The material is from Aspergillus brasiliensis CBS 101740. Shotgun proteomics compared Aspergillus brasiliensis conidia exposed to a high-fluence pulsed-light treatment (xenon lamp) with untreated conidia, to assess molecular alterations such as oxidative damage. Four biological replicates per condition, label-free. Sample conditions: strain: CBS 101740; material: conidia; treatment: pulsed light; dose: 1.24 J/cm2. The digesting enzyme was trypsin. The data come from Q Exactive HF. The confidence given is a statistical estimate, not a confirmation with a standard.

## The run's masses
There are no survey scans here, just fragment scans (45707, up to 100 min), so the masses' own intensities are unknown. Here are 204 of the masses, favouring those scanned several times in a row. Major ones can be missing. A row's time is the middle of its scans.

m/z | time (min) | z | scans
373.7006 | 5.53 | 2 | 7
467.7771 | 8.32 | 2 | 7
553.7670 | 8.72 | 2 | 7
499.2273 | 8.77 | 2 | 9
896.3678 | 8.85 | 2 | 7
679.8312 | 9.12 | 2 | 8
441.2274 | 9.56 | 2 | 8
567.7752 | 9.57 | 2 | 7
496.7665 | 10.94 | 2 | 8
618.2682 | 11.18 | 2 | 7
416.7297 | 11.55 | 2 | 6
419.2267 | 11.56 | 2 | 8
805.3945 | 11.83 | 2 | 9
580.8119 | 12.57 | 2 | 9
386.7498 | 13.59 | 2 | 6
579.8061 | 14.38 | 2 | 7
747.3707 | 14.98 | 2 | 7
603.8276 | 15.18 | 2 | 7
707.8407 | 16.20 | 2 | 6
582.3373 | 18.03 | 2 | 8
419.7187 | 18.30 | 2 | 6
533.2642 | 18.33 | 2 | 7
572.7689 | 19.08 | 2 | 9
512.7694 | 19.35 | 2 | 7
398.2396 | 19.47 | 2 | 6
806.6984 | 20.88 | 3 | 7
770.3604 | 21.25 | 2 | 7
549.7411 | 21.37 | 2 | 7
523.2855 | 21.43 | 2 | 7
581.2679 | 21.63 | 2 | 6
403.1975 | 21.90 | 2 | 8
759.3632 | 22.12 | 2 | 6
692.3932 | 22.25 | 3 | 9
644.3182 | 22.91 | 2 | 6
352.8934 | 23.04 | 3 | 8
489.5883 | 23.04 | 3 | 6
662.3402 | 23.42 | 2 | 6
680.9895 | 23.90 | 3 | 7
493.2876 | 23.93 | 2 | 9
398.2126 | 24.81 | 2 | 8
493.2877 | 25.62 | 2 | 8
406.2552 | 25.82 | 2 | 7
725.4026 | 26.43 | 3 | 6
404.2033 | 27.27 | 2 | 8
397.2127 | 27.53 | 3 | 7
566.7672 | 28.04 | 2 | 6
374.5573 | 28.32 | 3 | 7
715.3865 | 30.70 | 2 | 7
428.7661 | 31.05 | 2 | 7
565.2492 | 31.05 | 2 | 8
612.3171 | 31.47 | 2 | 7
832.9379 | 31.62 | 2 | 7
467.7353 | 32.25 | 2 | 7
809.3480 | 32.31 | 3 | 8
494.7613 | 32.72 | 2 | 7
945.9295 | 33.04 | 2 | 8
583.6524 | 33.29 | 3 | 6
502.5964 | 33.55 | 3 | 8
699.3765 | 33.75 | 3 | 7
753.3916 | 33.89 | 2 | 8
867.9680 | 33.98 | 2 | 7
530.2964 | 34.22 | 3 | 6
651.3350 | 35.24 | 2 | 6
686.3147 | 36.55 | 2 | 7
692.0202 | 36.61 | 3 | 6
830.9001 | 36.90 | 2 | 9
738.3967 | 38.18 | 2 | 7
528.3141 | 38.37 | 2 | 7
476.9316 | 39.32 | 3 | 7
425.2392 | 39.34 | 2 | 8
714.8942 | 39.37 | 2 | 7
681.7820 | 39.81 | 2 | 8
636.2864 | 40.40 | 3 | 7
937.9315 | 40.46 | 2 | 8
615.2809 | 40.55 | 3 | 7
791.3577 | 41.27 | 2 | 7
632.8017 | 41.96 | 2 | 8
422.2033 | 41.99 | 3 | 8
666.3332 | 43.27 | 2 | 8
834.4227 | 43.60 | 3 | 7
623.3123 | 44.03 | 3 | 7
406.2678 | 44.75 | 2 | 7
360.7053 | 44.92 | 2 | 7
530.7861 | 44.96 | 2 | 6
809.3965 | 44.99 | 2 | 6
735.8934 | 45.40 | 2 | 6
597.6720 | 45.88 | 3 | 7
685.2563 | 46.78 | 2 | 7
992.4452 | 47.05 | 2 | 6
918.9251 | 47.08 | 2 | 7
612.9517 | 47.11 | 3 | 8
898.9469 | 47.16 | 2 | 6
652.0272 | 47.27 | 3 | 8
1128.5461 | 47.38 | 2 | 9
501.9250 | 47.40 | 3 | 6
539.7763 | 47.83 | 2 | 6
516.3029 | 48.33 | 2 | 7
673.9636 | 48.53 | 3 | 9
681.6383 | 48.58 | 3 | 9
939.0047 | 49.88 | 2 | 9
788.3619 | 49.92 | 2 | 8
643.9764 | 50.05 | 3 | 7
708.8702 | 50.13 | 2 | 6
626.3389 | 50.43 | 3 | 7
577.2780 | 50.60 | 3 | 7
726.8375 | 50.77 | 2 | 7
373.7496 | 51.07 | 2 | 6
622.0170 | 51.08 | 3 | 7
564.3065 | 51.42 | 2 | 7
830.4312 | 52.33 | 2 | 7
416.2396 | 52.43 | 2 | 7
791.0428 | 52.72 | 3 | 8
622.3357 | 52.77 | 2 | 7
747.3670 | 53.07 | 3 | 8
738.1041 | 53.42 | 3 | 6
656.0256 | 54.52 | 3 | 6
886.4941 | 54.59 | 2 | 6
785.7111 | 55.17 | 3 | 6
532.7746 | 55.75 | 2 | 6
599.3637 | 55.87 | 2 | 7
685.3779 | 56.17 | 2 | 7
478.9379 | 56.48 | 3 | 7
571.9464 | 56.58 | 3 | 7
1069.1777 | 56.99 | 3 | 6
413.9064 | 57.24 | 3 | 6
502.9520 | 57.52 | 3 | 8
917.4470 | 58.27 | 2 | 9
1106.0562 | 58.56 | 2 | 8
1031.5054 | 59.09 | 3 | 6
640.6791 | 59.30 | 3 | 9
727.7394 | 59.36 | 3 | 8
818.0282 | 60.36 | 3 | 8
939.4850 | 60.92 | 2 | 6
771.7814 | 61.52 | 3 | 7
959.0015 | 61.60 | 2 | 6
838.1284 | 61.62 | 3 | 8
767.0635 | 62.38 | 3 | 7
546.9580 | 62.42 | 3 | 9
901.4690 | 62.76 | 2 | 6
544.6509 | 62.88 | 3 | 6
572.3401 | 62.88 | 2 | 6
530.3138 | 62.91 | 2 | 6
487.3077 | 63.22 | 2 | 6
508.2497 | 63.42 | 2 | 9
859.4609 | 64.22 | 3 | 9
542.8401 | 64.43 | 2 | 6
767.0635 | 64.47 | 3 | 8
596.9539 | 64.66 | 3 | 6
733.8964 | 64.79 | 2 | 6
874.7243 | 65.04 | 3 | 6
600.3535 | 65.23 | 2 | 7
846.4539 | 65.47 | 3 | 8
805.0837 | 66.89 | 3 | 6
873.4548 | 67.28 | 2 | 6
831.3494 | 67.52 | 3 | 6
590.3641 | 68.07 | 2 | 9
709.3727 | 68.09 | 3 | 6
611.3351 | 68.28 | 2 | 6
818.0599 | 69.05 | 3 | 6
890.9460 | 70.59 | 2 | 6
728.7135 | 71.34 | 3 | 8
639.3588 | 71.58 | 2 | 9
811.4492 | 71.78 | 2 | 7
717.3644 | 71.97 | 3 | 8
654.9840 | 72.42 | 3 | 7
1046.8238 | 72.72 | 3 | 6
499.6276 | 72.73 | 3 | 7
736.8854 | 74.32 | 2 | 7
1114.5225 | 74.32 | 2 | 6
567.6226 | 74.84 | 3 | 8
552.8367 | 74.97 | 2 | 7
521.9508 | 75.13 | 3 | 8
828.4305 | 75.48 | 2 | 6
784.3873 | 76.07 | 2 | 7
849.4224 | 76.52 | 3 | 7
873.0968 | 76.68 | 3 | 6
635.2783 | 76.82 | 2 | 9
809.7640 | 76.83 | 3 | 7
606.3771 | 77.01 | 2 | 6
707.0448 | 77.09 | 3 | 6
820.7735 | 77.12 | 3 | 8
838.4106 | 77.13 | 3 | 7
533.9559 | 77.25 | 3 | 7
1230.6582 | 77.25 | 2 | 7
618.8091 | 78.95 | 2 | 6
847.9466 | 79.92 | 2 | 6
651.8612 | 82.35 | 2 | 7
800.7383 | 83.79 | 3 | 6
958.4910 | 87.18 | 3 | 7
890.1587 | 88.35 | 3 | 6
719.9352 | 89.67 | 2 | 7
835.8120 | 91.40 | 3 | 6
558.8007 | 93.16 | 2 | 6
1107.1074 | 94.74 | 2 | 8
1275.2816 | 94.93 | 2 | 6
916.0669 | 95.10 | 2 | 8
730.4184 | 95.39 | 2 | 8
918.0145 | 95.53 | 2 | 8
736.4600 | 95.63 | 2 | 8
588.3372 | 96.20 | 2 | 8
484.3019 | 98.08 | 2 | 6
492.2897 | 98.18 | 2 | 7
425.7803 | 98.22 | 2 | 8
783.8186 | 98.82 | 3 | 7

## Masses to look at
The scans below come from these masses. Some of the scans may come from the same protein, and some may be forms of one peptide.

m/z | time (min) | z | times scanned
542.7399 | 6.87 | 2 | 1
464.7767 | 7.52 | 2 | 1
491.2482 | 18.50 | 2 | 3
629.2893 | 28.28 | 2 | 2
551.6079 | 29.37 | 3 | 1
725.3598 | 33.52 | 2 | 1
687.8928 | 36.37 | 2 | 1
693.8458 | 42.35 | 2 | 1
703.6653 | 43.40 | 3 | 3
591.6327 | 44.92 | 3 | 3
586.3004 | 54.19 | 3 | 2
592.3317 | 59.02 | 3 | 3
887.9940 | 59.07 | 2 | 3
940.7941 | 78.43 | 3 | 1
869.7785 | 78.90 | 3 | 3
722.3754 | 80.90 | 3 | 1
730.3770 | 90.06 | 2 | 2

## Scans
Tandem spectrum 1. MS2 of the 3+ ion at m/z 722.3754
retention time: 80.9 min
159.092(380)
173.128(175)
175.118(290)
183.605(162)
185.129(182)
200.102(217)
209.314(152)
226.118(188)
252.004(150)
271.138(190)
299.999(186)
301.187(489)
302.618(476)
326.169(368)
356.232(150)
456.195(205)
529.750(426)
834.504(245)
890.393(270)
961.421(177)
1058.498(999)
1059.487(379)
Annotated peaks:
  301.187 y3 +PGK
  1058.498 y11
  529.750 y11^2
  200.102 b3 +AGA
  185.129 internal AI
  226.118 internal PAG
  326.169 internal PLD
  159.092 immonium W
What it could be:
* AGAIAPLDVWIPAGNTGMEPGK	uncertain, 60%
* anything else	uncertain, 40%
From: 60S acidic ribosomal protein P0 (ASPBRDRAFT_120598, A0A1L9UU18), if the peptide is right

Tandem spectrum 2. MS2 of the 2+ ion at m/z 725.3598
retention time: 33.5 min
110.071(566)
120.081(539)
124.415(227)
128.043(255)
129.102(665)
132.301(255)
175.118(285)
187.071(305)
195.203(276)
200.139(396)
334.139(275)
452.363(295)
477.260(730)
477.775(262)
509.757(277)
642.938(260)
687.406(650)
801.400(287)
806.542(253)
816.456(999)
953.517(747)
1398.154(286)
Annotated peaks:
  175.118 y1 +R
  816.456 y7
  953.517 y8 +H
  477.260 y8^2
  187.071 b2 +GE
  334.139 b3 +F
  110.071 immonium H
  120.081 immonium F
What it could be:
* GEFYHEATVLQR	secure, 99%
From: NADH dehydrogenase [ubiquinone] flavoprotein 1, mitochondrial (ASPBRDRAFT_43883, A0A1L9UHB0)

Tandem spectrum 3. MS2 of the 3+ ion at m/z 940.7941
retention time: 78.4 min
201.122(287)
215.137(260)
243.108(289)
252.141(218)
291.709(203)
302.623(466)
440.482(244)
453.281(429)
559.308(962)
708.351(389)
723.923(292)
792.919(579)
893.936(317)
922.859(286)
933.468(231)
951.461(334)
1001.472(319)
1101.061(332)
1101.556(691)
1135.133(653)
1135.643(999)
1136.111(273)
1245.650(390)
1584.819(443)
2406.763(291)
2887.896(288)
Annotated peaks:
  933.468 y7
  1245.650 y10 +AQI
  1584.819 y13 +PEI
  792.919 y13^2
  893.936 y15^2 +SD
  951.461 y16^2 +D
  1101.061 y19^2 +SLV
  243.108 b2 +NQ
  1101.556 y19^2+i
What it could be:
* NQM(+15.99)EVSLVDSDPEIAQIMEKEIQR with an M+2 precursor	probable, 90%
From: Serine hydroxymethyltransferase (ASPBRDRAFT_43425, A0A1L9UK25)

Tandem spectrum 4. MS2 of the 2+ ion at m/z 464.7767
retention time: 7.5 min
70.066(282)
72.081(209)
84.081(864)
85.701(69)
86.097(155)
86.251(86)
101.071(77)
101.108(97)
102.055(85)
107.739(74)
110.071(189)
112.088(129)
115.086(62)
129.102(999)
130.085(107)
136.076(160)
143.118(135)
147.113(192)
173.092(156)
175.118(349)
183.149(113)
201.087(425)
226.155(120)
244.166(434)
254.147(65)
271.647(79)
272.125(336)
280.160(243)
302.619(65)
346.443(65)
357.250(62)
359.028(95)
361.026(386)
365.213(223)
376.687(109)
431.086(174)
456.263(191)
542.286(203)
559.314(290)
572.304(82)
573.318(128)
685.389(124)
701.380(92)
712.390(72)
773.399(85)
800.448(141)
Annotated peaks:
  147.113 y1 +K
  244.166 y2 +P
  357.250 y3 +L
  573.318 y5 +SE
  701.380 y6 +Q
  800.448 y7 +V
  572.304 b5
  685.389 b6 +L
  129.102 y1-H2O
  130.085 y1-NH3
  226.155 y2-H2O
  101.108 a1
  456.263 p-NH3^2
  70.066 immonium P
  72.081 immonium V
  84.081 immonium K-NH3
  86.097 immonium L/I
  101.071 immonium Q
  102.055 immonium E
What it could be:
* KVQSELPK	secure, 99%
From: Serine hydroxymethyltransferase (ASPBRDRAFT_43425, A0A1L9UK25)

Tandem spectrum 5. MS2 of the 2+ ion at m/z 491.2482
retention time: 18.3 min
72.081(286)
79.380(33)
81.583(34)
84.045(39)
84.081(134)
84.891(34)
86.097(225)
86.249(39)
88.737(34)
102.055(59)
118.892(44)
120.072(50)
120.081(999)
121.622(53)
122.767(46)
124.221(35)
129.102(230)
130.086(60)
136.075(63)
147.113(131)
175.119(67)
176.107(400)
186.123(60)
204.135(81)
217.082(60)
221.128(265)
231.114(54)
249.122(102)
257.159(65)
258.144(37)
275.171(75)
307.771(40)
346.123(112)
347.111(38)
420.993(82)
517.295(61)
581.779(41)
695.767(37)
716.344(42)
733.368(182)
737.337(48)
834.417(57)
Annotated peaks:
  147.113 y1 +K
  275.171 y2 +Q
  517.295 y4 +EL
  733.368 y6 +SE
  834.417 y7 +T
  249.122 b2 +FT
  129.102 y1-H2O
  130.086 y1-NH3
  257.159 y2-H2O
  258.144 y2-NH3
  716.344 y6-NH3
  231.114 b2-H2O
  221.128 a2
  217.082 internal SE
  346.123 internal SEE
  84.045 immonium E-H2O
  84.081 immonium K-NH3
  86.097 immonium L/I
  102.055 immonium E
  120.081 immonium F
What it could be:
* FTSEELQK	secure, 99%
From: Eukaryotic translation initiation factor 3 subunit H (ASPBRDRAFT_41745, A0A1L9UQF6)

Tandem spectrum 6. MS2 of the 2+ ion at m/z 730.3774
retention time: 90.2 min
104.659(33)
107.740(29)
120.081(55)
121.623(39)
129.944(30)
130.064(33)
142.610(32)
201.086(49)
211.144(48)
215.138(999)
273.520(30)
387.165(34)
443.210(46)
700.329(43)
Annotated peaks:
  215.138 y2 +PV
  443.210 b4
  700.329 b6 +WA
  201.086 internal AE
  211.144 internal PL
  387.165 internal AEW
  120.081 immonium F
What it could be:
* EIAEWASTFPLPV	probable, 90%
From: Serine hydroxymethyltransferase (ASPBRDRAFT_43425, A0A1L9UK25)

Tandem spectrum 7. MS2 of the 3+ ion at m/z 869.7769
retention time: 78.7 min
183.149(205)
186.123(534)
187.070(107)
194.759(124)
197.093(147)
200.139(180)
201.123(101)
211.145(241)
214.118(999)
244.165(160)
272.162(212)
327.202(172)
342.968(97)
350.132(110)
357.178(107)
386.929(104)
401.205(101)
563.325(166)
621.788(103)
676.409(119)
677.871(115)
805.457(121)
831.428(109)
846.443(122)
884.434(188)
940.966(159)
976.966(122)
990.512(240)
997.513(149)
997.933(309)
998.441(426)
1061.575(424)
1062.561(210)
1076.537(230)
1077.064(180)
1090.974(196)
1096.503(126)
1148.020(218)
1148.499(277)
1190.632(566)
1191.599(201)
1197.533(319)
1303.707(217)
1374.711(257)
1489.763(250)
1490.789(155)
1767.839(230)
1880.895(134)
Annotated peaks:
  244.165 y2 +PK
  563.325 y4 +YR
  676.409 y5 +L
  805.457 y6 +E
  1061.575 y9 +ANA
  1190.632 y10 +E
  1303.707 y11 +L
  1374.711 y12 +A
  1489.763 y13 +D
  1767.839 y15 +DY
  884.434 y15^2
  940.966 y16^2 +I
  997.513 y17^2 +I
  1076.537 y19^2 +TG
  214.118 b2 +VN
  327.202 b3 +L
  197.093 b2-NH3
  186.123 a2
  187.070 internal DA
  272.162 internal TGI
  350.132 internal YDA
  357.178 internal NLE
  401.205 internal LETG
What it could be:
* VNLETGIIDYDALEANAELYRPK	probable, 90%
From: Serine hydroxymethyltransferase (ASPBRDRAFT_43425, A0A1L9UK25)

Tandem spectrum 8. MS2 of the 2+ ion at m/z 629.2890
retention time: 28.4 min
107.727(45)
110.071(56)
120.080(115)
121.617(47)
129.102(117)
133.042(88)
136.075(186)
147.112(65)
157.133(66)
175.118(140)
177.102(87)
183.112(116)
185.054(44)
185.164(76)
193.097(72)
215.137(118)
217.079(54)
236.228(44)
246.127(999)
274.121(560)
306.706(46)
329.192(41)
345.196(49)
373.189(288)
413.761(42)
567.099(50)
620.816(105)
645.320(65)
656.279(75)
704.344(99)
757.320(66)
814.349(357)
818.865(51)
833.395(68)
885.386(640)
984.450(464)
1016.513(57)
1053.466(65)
Annotated peaks:
  175.118 y1 +R
  656.279 y5
  757.320 y6 +T
  814.349 y7 +G
  885.386 y8 +A
  984.450 y9 +V
  274.121 b2 +C(+57.02)L
  373.189 b3 +V
  133.042 a1
  246.127 a2
  345.196 a3
  136.075 immonium Y
What it could be:
* C(+57.02)LVAGTSAYC(+57.02)R	secure, 99%
From: Serine hydroxymethyltransferase (ASPBRDRAFT_43425, A0A1L9UK25)

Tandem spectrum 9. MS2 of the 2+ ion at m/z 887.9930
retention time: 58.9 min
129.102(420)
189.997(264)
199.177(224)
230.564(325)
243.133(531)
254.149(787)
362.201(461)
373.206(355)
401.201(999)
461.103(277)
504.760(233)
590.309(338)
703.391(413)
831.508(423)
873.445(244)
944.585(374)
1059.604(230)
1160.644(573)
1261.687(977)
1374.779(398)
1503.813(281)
Annotated peaks:
  362.201 y4
  590.309 y6 +VE
  703.391 y7 +L
  944.585 y9 +LK
  1059.604 y10 +D
  1160.644 y11 +T
  1261.687 y12 +T
  1374.779 y13 +I
  1503.813 y14 +E
  401.201 b4
  129.102 y1-H2O
  254.149 b3-H2O
  373.206 a4
  243.133 internal IE
What it could be:
* GTIEITTDLKLVEAGSK	secure, 99%
From: 60S acidic ribosomal protein P0 (ASPBRDRAFT_120598, A0A1L9UU18)

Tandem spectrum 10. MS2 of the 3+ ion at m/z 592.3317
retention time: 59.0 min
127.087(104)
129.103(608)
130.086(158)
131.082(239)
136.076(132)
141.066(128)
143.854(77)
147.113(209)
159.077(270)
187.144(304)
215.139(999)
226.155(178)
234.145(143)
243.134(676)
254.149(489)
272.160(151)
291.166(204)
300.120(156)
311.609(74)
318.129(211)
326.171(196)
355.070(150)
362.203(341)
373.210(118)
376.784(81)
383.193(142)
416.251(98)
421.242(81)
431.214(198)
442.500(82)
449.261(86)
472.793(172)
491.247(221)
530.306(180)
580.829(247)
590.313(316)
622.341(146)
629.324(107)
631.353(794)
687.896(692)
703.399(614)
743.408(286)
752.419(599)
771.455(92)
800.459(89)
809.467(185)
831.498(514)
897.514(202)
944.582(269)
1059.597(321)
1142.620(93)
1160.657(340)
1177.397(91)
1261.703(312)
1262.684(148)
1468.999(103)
The same neutral mass as scan 9, at another charge and at about the same time. Recurring here: that scan's y4, y6, y7, y9, y10, y11 and y12.
Annotated peaks:
  147.113 y1 +K
  234.145 y2 +S
  291.166 y3 +G
  362.203 y4 +A
  491.247 y5 +E
  590.313 y6 +V
  703.399 y7 +L
  831.498 y8 +K
  416.251 y8^2
  944.582 y9 +L
  472.793 y9^2
  1059.597 y10 +D
  530.306 y10^2
  1160.657 y11 +T
  580.829 y11^2
  1261.703 y12 +T
  631.353 y12^2
  687.896 y13^2 +I
  752.419 y14^2 +E
  159.077 b2 +GT
  272.160 b3 +I
  129.103 y1-H2O
  130.086 y1-NH3
  743.408 y14-H2O^2
  141.066 b2-H2O
  254.149 b3-H2O
  383.193 b4-H2O
  131.082 a2
  187.144 internal TI-CO
  215.139 internal TI
  243.134 internal IE
  300.120 internal TTD-H2O
  318.129 internal TTD
  431.214 internal ITTD
What it could be:
* GTIEITTDLKLVEAGSK	secure, 99%
From: 60S acidic ribosomal protein P0 (ASPBRDRAFT_120598, A0A1L9UU18)

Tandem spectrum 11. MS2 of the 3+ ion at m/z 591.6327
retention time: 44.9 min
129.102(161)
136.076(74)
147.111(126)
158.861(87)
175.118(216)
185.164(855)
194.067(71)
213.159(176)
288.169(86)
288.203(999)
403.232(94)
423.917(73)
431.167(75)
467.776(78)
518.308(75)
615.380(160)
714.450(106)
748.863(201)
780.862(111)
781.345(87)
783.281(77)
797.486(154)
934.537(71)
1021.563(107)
Annotated peaks:
  175.118 y1 +R
  288.203 y2 +L
  403.232 y3 +D
  615.380 y5 +LV
  714.450 y6 +V
  780.862 y14^2
  213.159 b2 +LV
  797.486 y7-CH4SO
  934.537 y8-CH4SO
  748.863 y14-CH4SO^2
  185.164 a2
What it could be:
* LVSDGTDSHM(+15.99)VLVDLR	probable, 90%
From: Serine hydroxymethyltransferase (ASPBRDRAFT_43425, A0A1L9UK25)

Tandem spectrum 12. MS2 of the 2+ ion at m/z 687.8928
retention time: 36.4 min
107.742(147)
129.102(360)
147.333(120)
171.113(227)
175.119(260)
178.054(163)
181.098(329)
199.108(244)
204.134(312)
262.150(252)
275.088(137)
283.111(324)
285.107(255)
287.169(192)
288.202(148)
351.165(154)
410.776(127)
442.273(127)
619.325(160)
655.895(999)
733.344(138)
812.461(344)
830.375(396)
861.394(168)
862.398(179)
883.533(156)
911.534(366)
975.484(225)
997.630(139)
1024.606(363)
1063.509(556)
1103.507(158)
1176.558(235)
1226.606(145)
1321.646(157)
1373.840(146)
Annotated peaks:
  204.134 y2 +GK
  351.165 y3 +M(+15.99)
  812.461 b8
  911.534 b9 +V
  1024.606 b10 +L
  129.102 y1-H2O
  287.169 y3-CH4SO
  883.533 a9
  655.895 p-CH4SO^2
What it could be:
* LSLRGEGVVLM(+15.99)GK	probable, 90%
From: 60S acidic ribosomal protein P0 (ASPBRDRAFT_120598, A0A1L9UU18)

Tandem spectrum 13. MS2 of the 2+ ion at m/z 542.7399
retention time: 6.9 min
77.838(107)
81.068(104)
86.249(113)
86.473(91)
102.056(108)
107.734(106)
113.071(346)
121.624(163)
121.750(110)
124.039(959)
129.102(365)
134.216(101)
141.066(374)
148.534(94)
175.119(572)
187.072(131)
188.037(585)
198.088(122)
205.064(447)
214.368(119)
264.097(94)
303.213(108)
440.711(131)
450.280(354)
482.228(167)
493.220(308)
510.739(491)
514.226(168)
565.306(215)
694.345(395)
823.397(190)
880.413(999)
Annotated peaks:
  175.119 y1 +R
  303.213 y2 +K
  450.280 y3 +F
  565.306 y4 +D
  694.345 y5 +E
  823.397 y6 +E
  880.413 y7 +G
  440.711 y7^2
  514.226 y8^2 +M(+15.99)
  205.064 b2 +GM(+15.99)
  482.228 y8-CH4SO^2
  141.066 b2-CH4SO
  198.088 b3-CH4SO
  510.739 p-CH4SO^2
  187.072 internal GE
  102.056 immonium E
What it could be:
* GM(+15.99)GEEDFKR	secure, 99%
From: Serine hydroxymethyltransferase (ASPBRDRAFT_43425, A0A1L9UK25)

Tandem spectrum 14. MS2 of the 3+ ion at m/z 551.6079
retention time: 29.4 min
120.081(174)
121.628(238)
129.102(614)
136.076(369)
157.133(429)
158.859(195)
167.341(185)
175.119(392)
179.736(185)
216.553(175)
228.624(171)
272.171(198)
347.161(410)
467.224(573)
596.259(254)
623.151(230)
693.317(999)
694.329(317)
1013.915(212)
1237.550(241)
Annotated peaks:
  175.119 y1 +R
  467.224 y3 +YE
  596.259 y4 +E
  693.317 y5 +P
  347.161 y5^2
  157.133 a2
  120.081 immonium F
  136.076 immonium Y
What it could be:
* AIKGFVNDNPEYER with an M+1 precursor	probable, 90%
From: 60S acidic ribosomal protein P0 (ASPBRDRAFT_120598, A0A1L9UU18)

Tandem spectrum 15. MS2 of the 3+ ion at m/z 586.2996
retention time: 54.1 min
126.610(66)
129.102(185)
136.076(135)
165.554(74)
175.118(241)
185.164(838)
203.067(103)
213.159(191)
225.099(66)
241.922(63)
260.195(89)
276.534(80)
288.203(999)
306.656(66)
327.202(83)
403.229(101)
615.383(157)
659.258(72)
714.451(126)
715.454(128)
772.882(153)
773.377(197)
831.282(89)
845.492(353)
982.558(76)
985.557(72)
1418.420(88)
Relative to scan 11, this peptide measures about 16.00 Da lighter. The peaks in common include that scan's b2, y1, y2, y3, y5 and y6.
Annotated peaks:
  175.118 y1 +R
  288.203 y2 +L
  403.229 y3 +D
  615.383 y5 +LV
  714.451 y6 +V
  845.492 y7 +M
  982.558 y8 +H
  772.882 y14^2
  213.159 b2 +LV
  185.164 a2
  203.067 internal SD
  225.099 internal SH
  773.377 y14^2+i
What it could be:
* LVSDGTDSHMVLVDLR	secure, 99%
From: Serine hydroxymethyltransferase (ASPBRDRAFT_43425, A0A1L9UK25)

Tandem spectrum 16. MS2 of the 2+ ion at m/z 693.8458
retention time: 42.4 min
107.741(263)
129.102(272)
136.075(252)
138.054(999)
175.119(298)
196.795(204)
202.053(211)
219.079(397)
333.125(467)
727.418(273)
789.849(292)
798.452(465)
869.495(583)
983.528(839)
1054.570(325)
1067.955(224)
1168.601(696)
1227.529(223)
Annotated peaks:
  175.119 y1 +R
  727.418 y5
  798.452 y6 +A
  869.495 y7 +A
  983.528 y8 +N
  1054.570 y9 +A
  1168.601 y10 +N
  219.079 b2 +AM(+15.99)
  333.125 b3 +N
  136.075 immonium Y
What it could be:
* AM(+15.99)NANAAYIYIR	secure, 99%
From: NADH dehydrogenase [ubiquinone] flavoprotein 1, mitochondrial (ASPBRDRAFT_43883, A0A1L9UHB0)

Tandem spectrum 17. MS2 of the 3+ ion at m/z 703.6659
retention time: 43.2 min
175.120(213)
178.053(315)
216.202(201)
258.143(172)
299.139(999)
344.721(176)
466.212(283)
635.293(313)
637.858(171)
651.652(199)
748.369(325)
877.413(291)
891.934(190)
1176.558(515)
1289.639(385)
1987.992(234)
Annotated peaks:
  175.120 y1 +R
  635.293 y5
  748.369 y6 +L
  877.413 y7 +E
  1176.558 y10 +DAI
  1289.639 y11 +I
  891.934 y16^2
  299.139 a2
What it could be:
* YYGGNQHIDAIELTC(+57.02)QAR	probable, 90%
From: Serine hydroxymethyltransferase (ASPBRDRAFT_43425, A0A1L9UK25)

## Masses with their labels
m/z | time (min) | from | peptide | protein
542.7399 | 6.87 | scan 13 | GM(+15.99)GEEDFKR | Serine hydroxymethyltransferase (A0A1L9UK25)
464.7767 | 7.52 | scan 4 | KVQSELPK | Serine hydroxymethyltransferase (A0A1L9UK25)
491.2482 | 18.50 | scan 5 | FTSEELQK | Eukaryotic translation initiation factor 3 subunit H (A0A1L9UQF6)
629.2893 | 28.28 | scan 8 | C(+57.02)LVAGTSAYC(+57.02)R | Serine hydroxymethyltransferase (A0A1L9UK25)
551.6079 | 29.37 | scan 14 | AIKGFVNDNPEYER with an M+1 precursor | 60S acidic ribosomal protein P0 (A0A1L9UU18)
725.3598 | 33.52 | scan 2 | GEFYHEATVLQR | NADH dehydrogenase [ubiquinone] flavoprotein 1, mitochondrial (A0A1L9UHB0)
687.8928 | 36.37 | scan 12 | LSLRGEGVVLM(+15.99)GK | 60S acidic ribosomal protein P0 (A0A1L9UU18)
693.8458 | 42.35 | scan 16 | AM(+15.99)NANAAYIYIR | NADH dehydrogenase [ubiquinone] flavoprotein 1, mitochondrial (A0A1L9UHB0)
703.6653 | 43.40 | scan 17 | YYGGNQHIDAIELTC(+57.02)QAR | Serine hydroxymethyltransferase (A0A1L9UK25)
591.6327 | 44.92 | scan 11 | LVSDGTDSHM(+15.99)VLVDLR | Serine hydroxymethyltransferase (A0A1L9UK25)
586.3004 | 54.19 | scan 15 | LVSDGTDSHMVLVDLR | Serine hydroxymethyltransferase (A0A1L9UK25)
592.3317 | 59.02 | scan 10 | GTIEITTDLKLVEAGSK | 60S acidic ribosomal protein P0 (A0A1L9UU18)
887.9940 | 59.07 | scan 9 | GTIEITTDLKLVEAGSK | 60S acidic ribosomal protein P0 (A0A1L9UU18)
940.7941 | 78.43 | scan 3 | NQM(+15.99)EVSLVDSDPEIAQIMEKEIQR with an M+2 precursor | Serine hydroxymethyltransferase (A0A1L9UK25)
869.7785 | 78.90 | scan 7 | VNLETGIIDYDALEANAELYRPK | Serine hydroxymethyltransferase (A0A1L9UK25)
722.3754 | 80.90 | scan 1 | AGAIAPLDVWIPAGNTGMEPGK (uncertain) | 60S acidic ribosomal protein P0 (A0A1L9UU18), if the peptide is right
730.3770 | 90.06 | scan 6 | EIAEWASTFPLPV | Serine hydroxymethyltransferase (A0A1L9UK25)

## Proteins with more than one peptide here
- Scans 2 and 16: 2 peptides of NADH dehydrogenase [ubiquinone] flavoprotein 1, mitochondrial (ASPBRDRAFT_43883, A0A1L9UHB0). These scans cover residues 162-185 of its 496 residues.
- Scans 3, 4, 6, 7, 8, 11, 13, 15 and 17: 8 peptides of Serine hydroxymethyltransferase (ASPBRDRAFT_43425, A0A1L9UK25). These scans cover residues 12-35, 74-91, 166-199, 341-356, 404-412, 426-433 and 459-471 of its 471 residues.
- Scans 9, 10, 12 and 14: 3 peptides of 60S acidic ribosomal protein P0 (ASPBRDRAFT_120598, A0A1L9UU18). These scans cover residues 43-55, 62-75 and 148-164 of its 312 residues. Scan 1 may belong here too.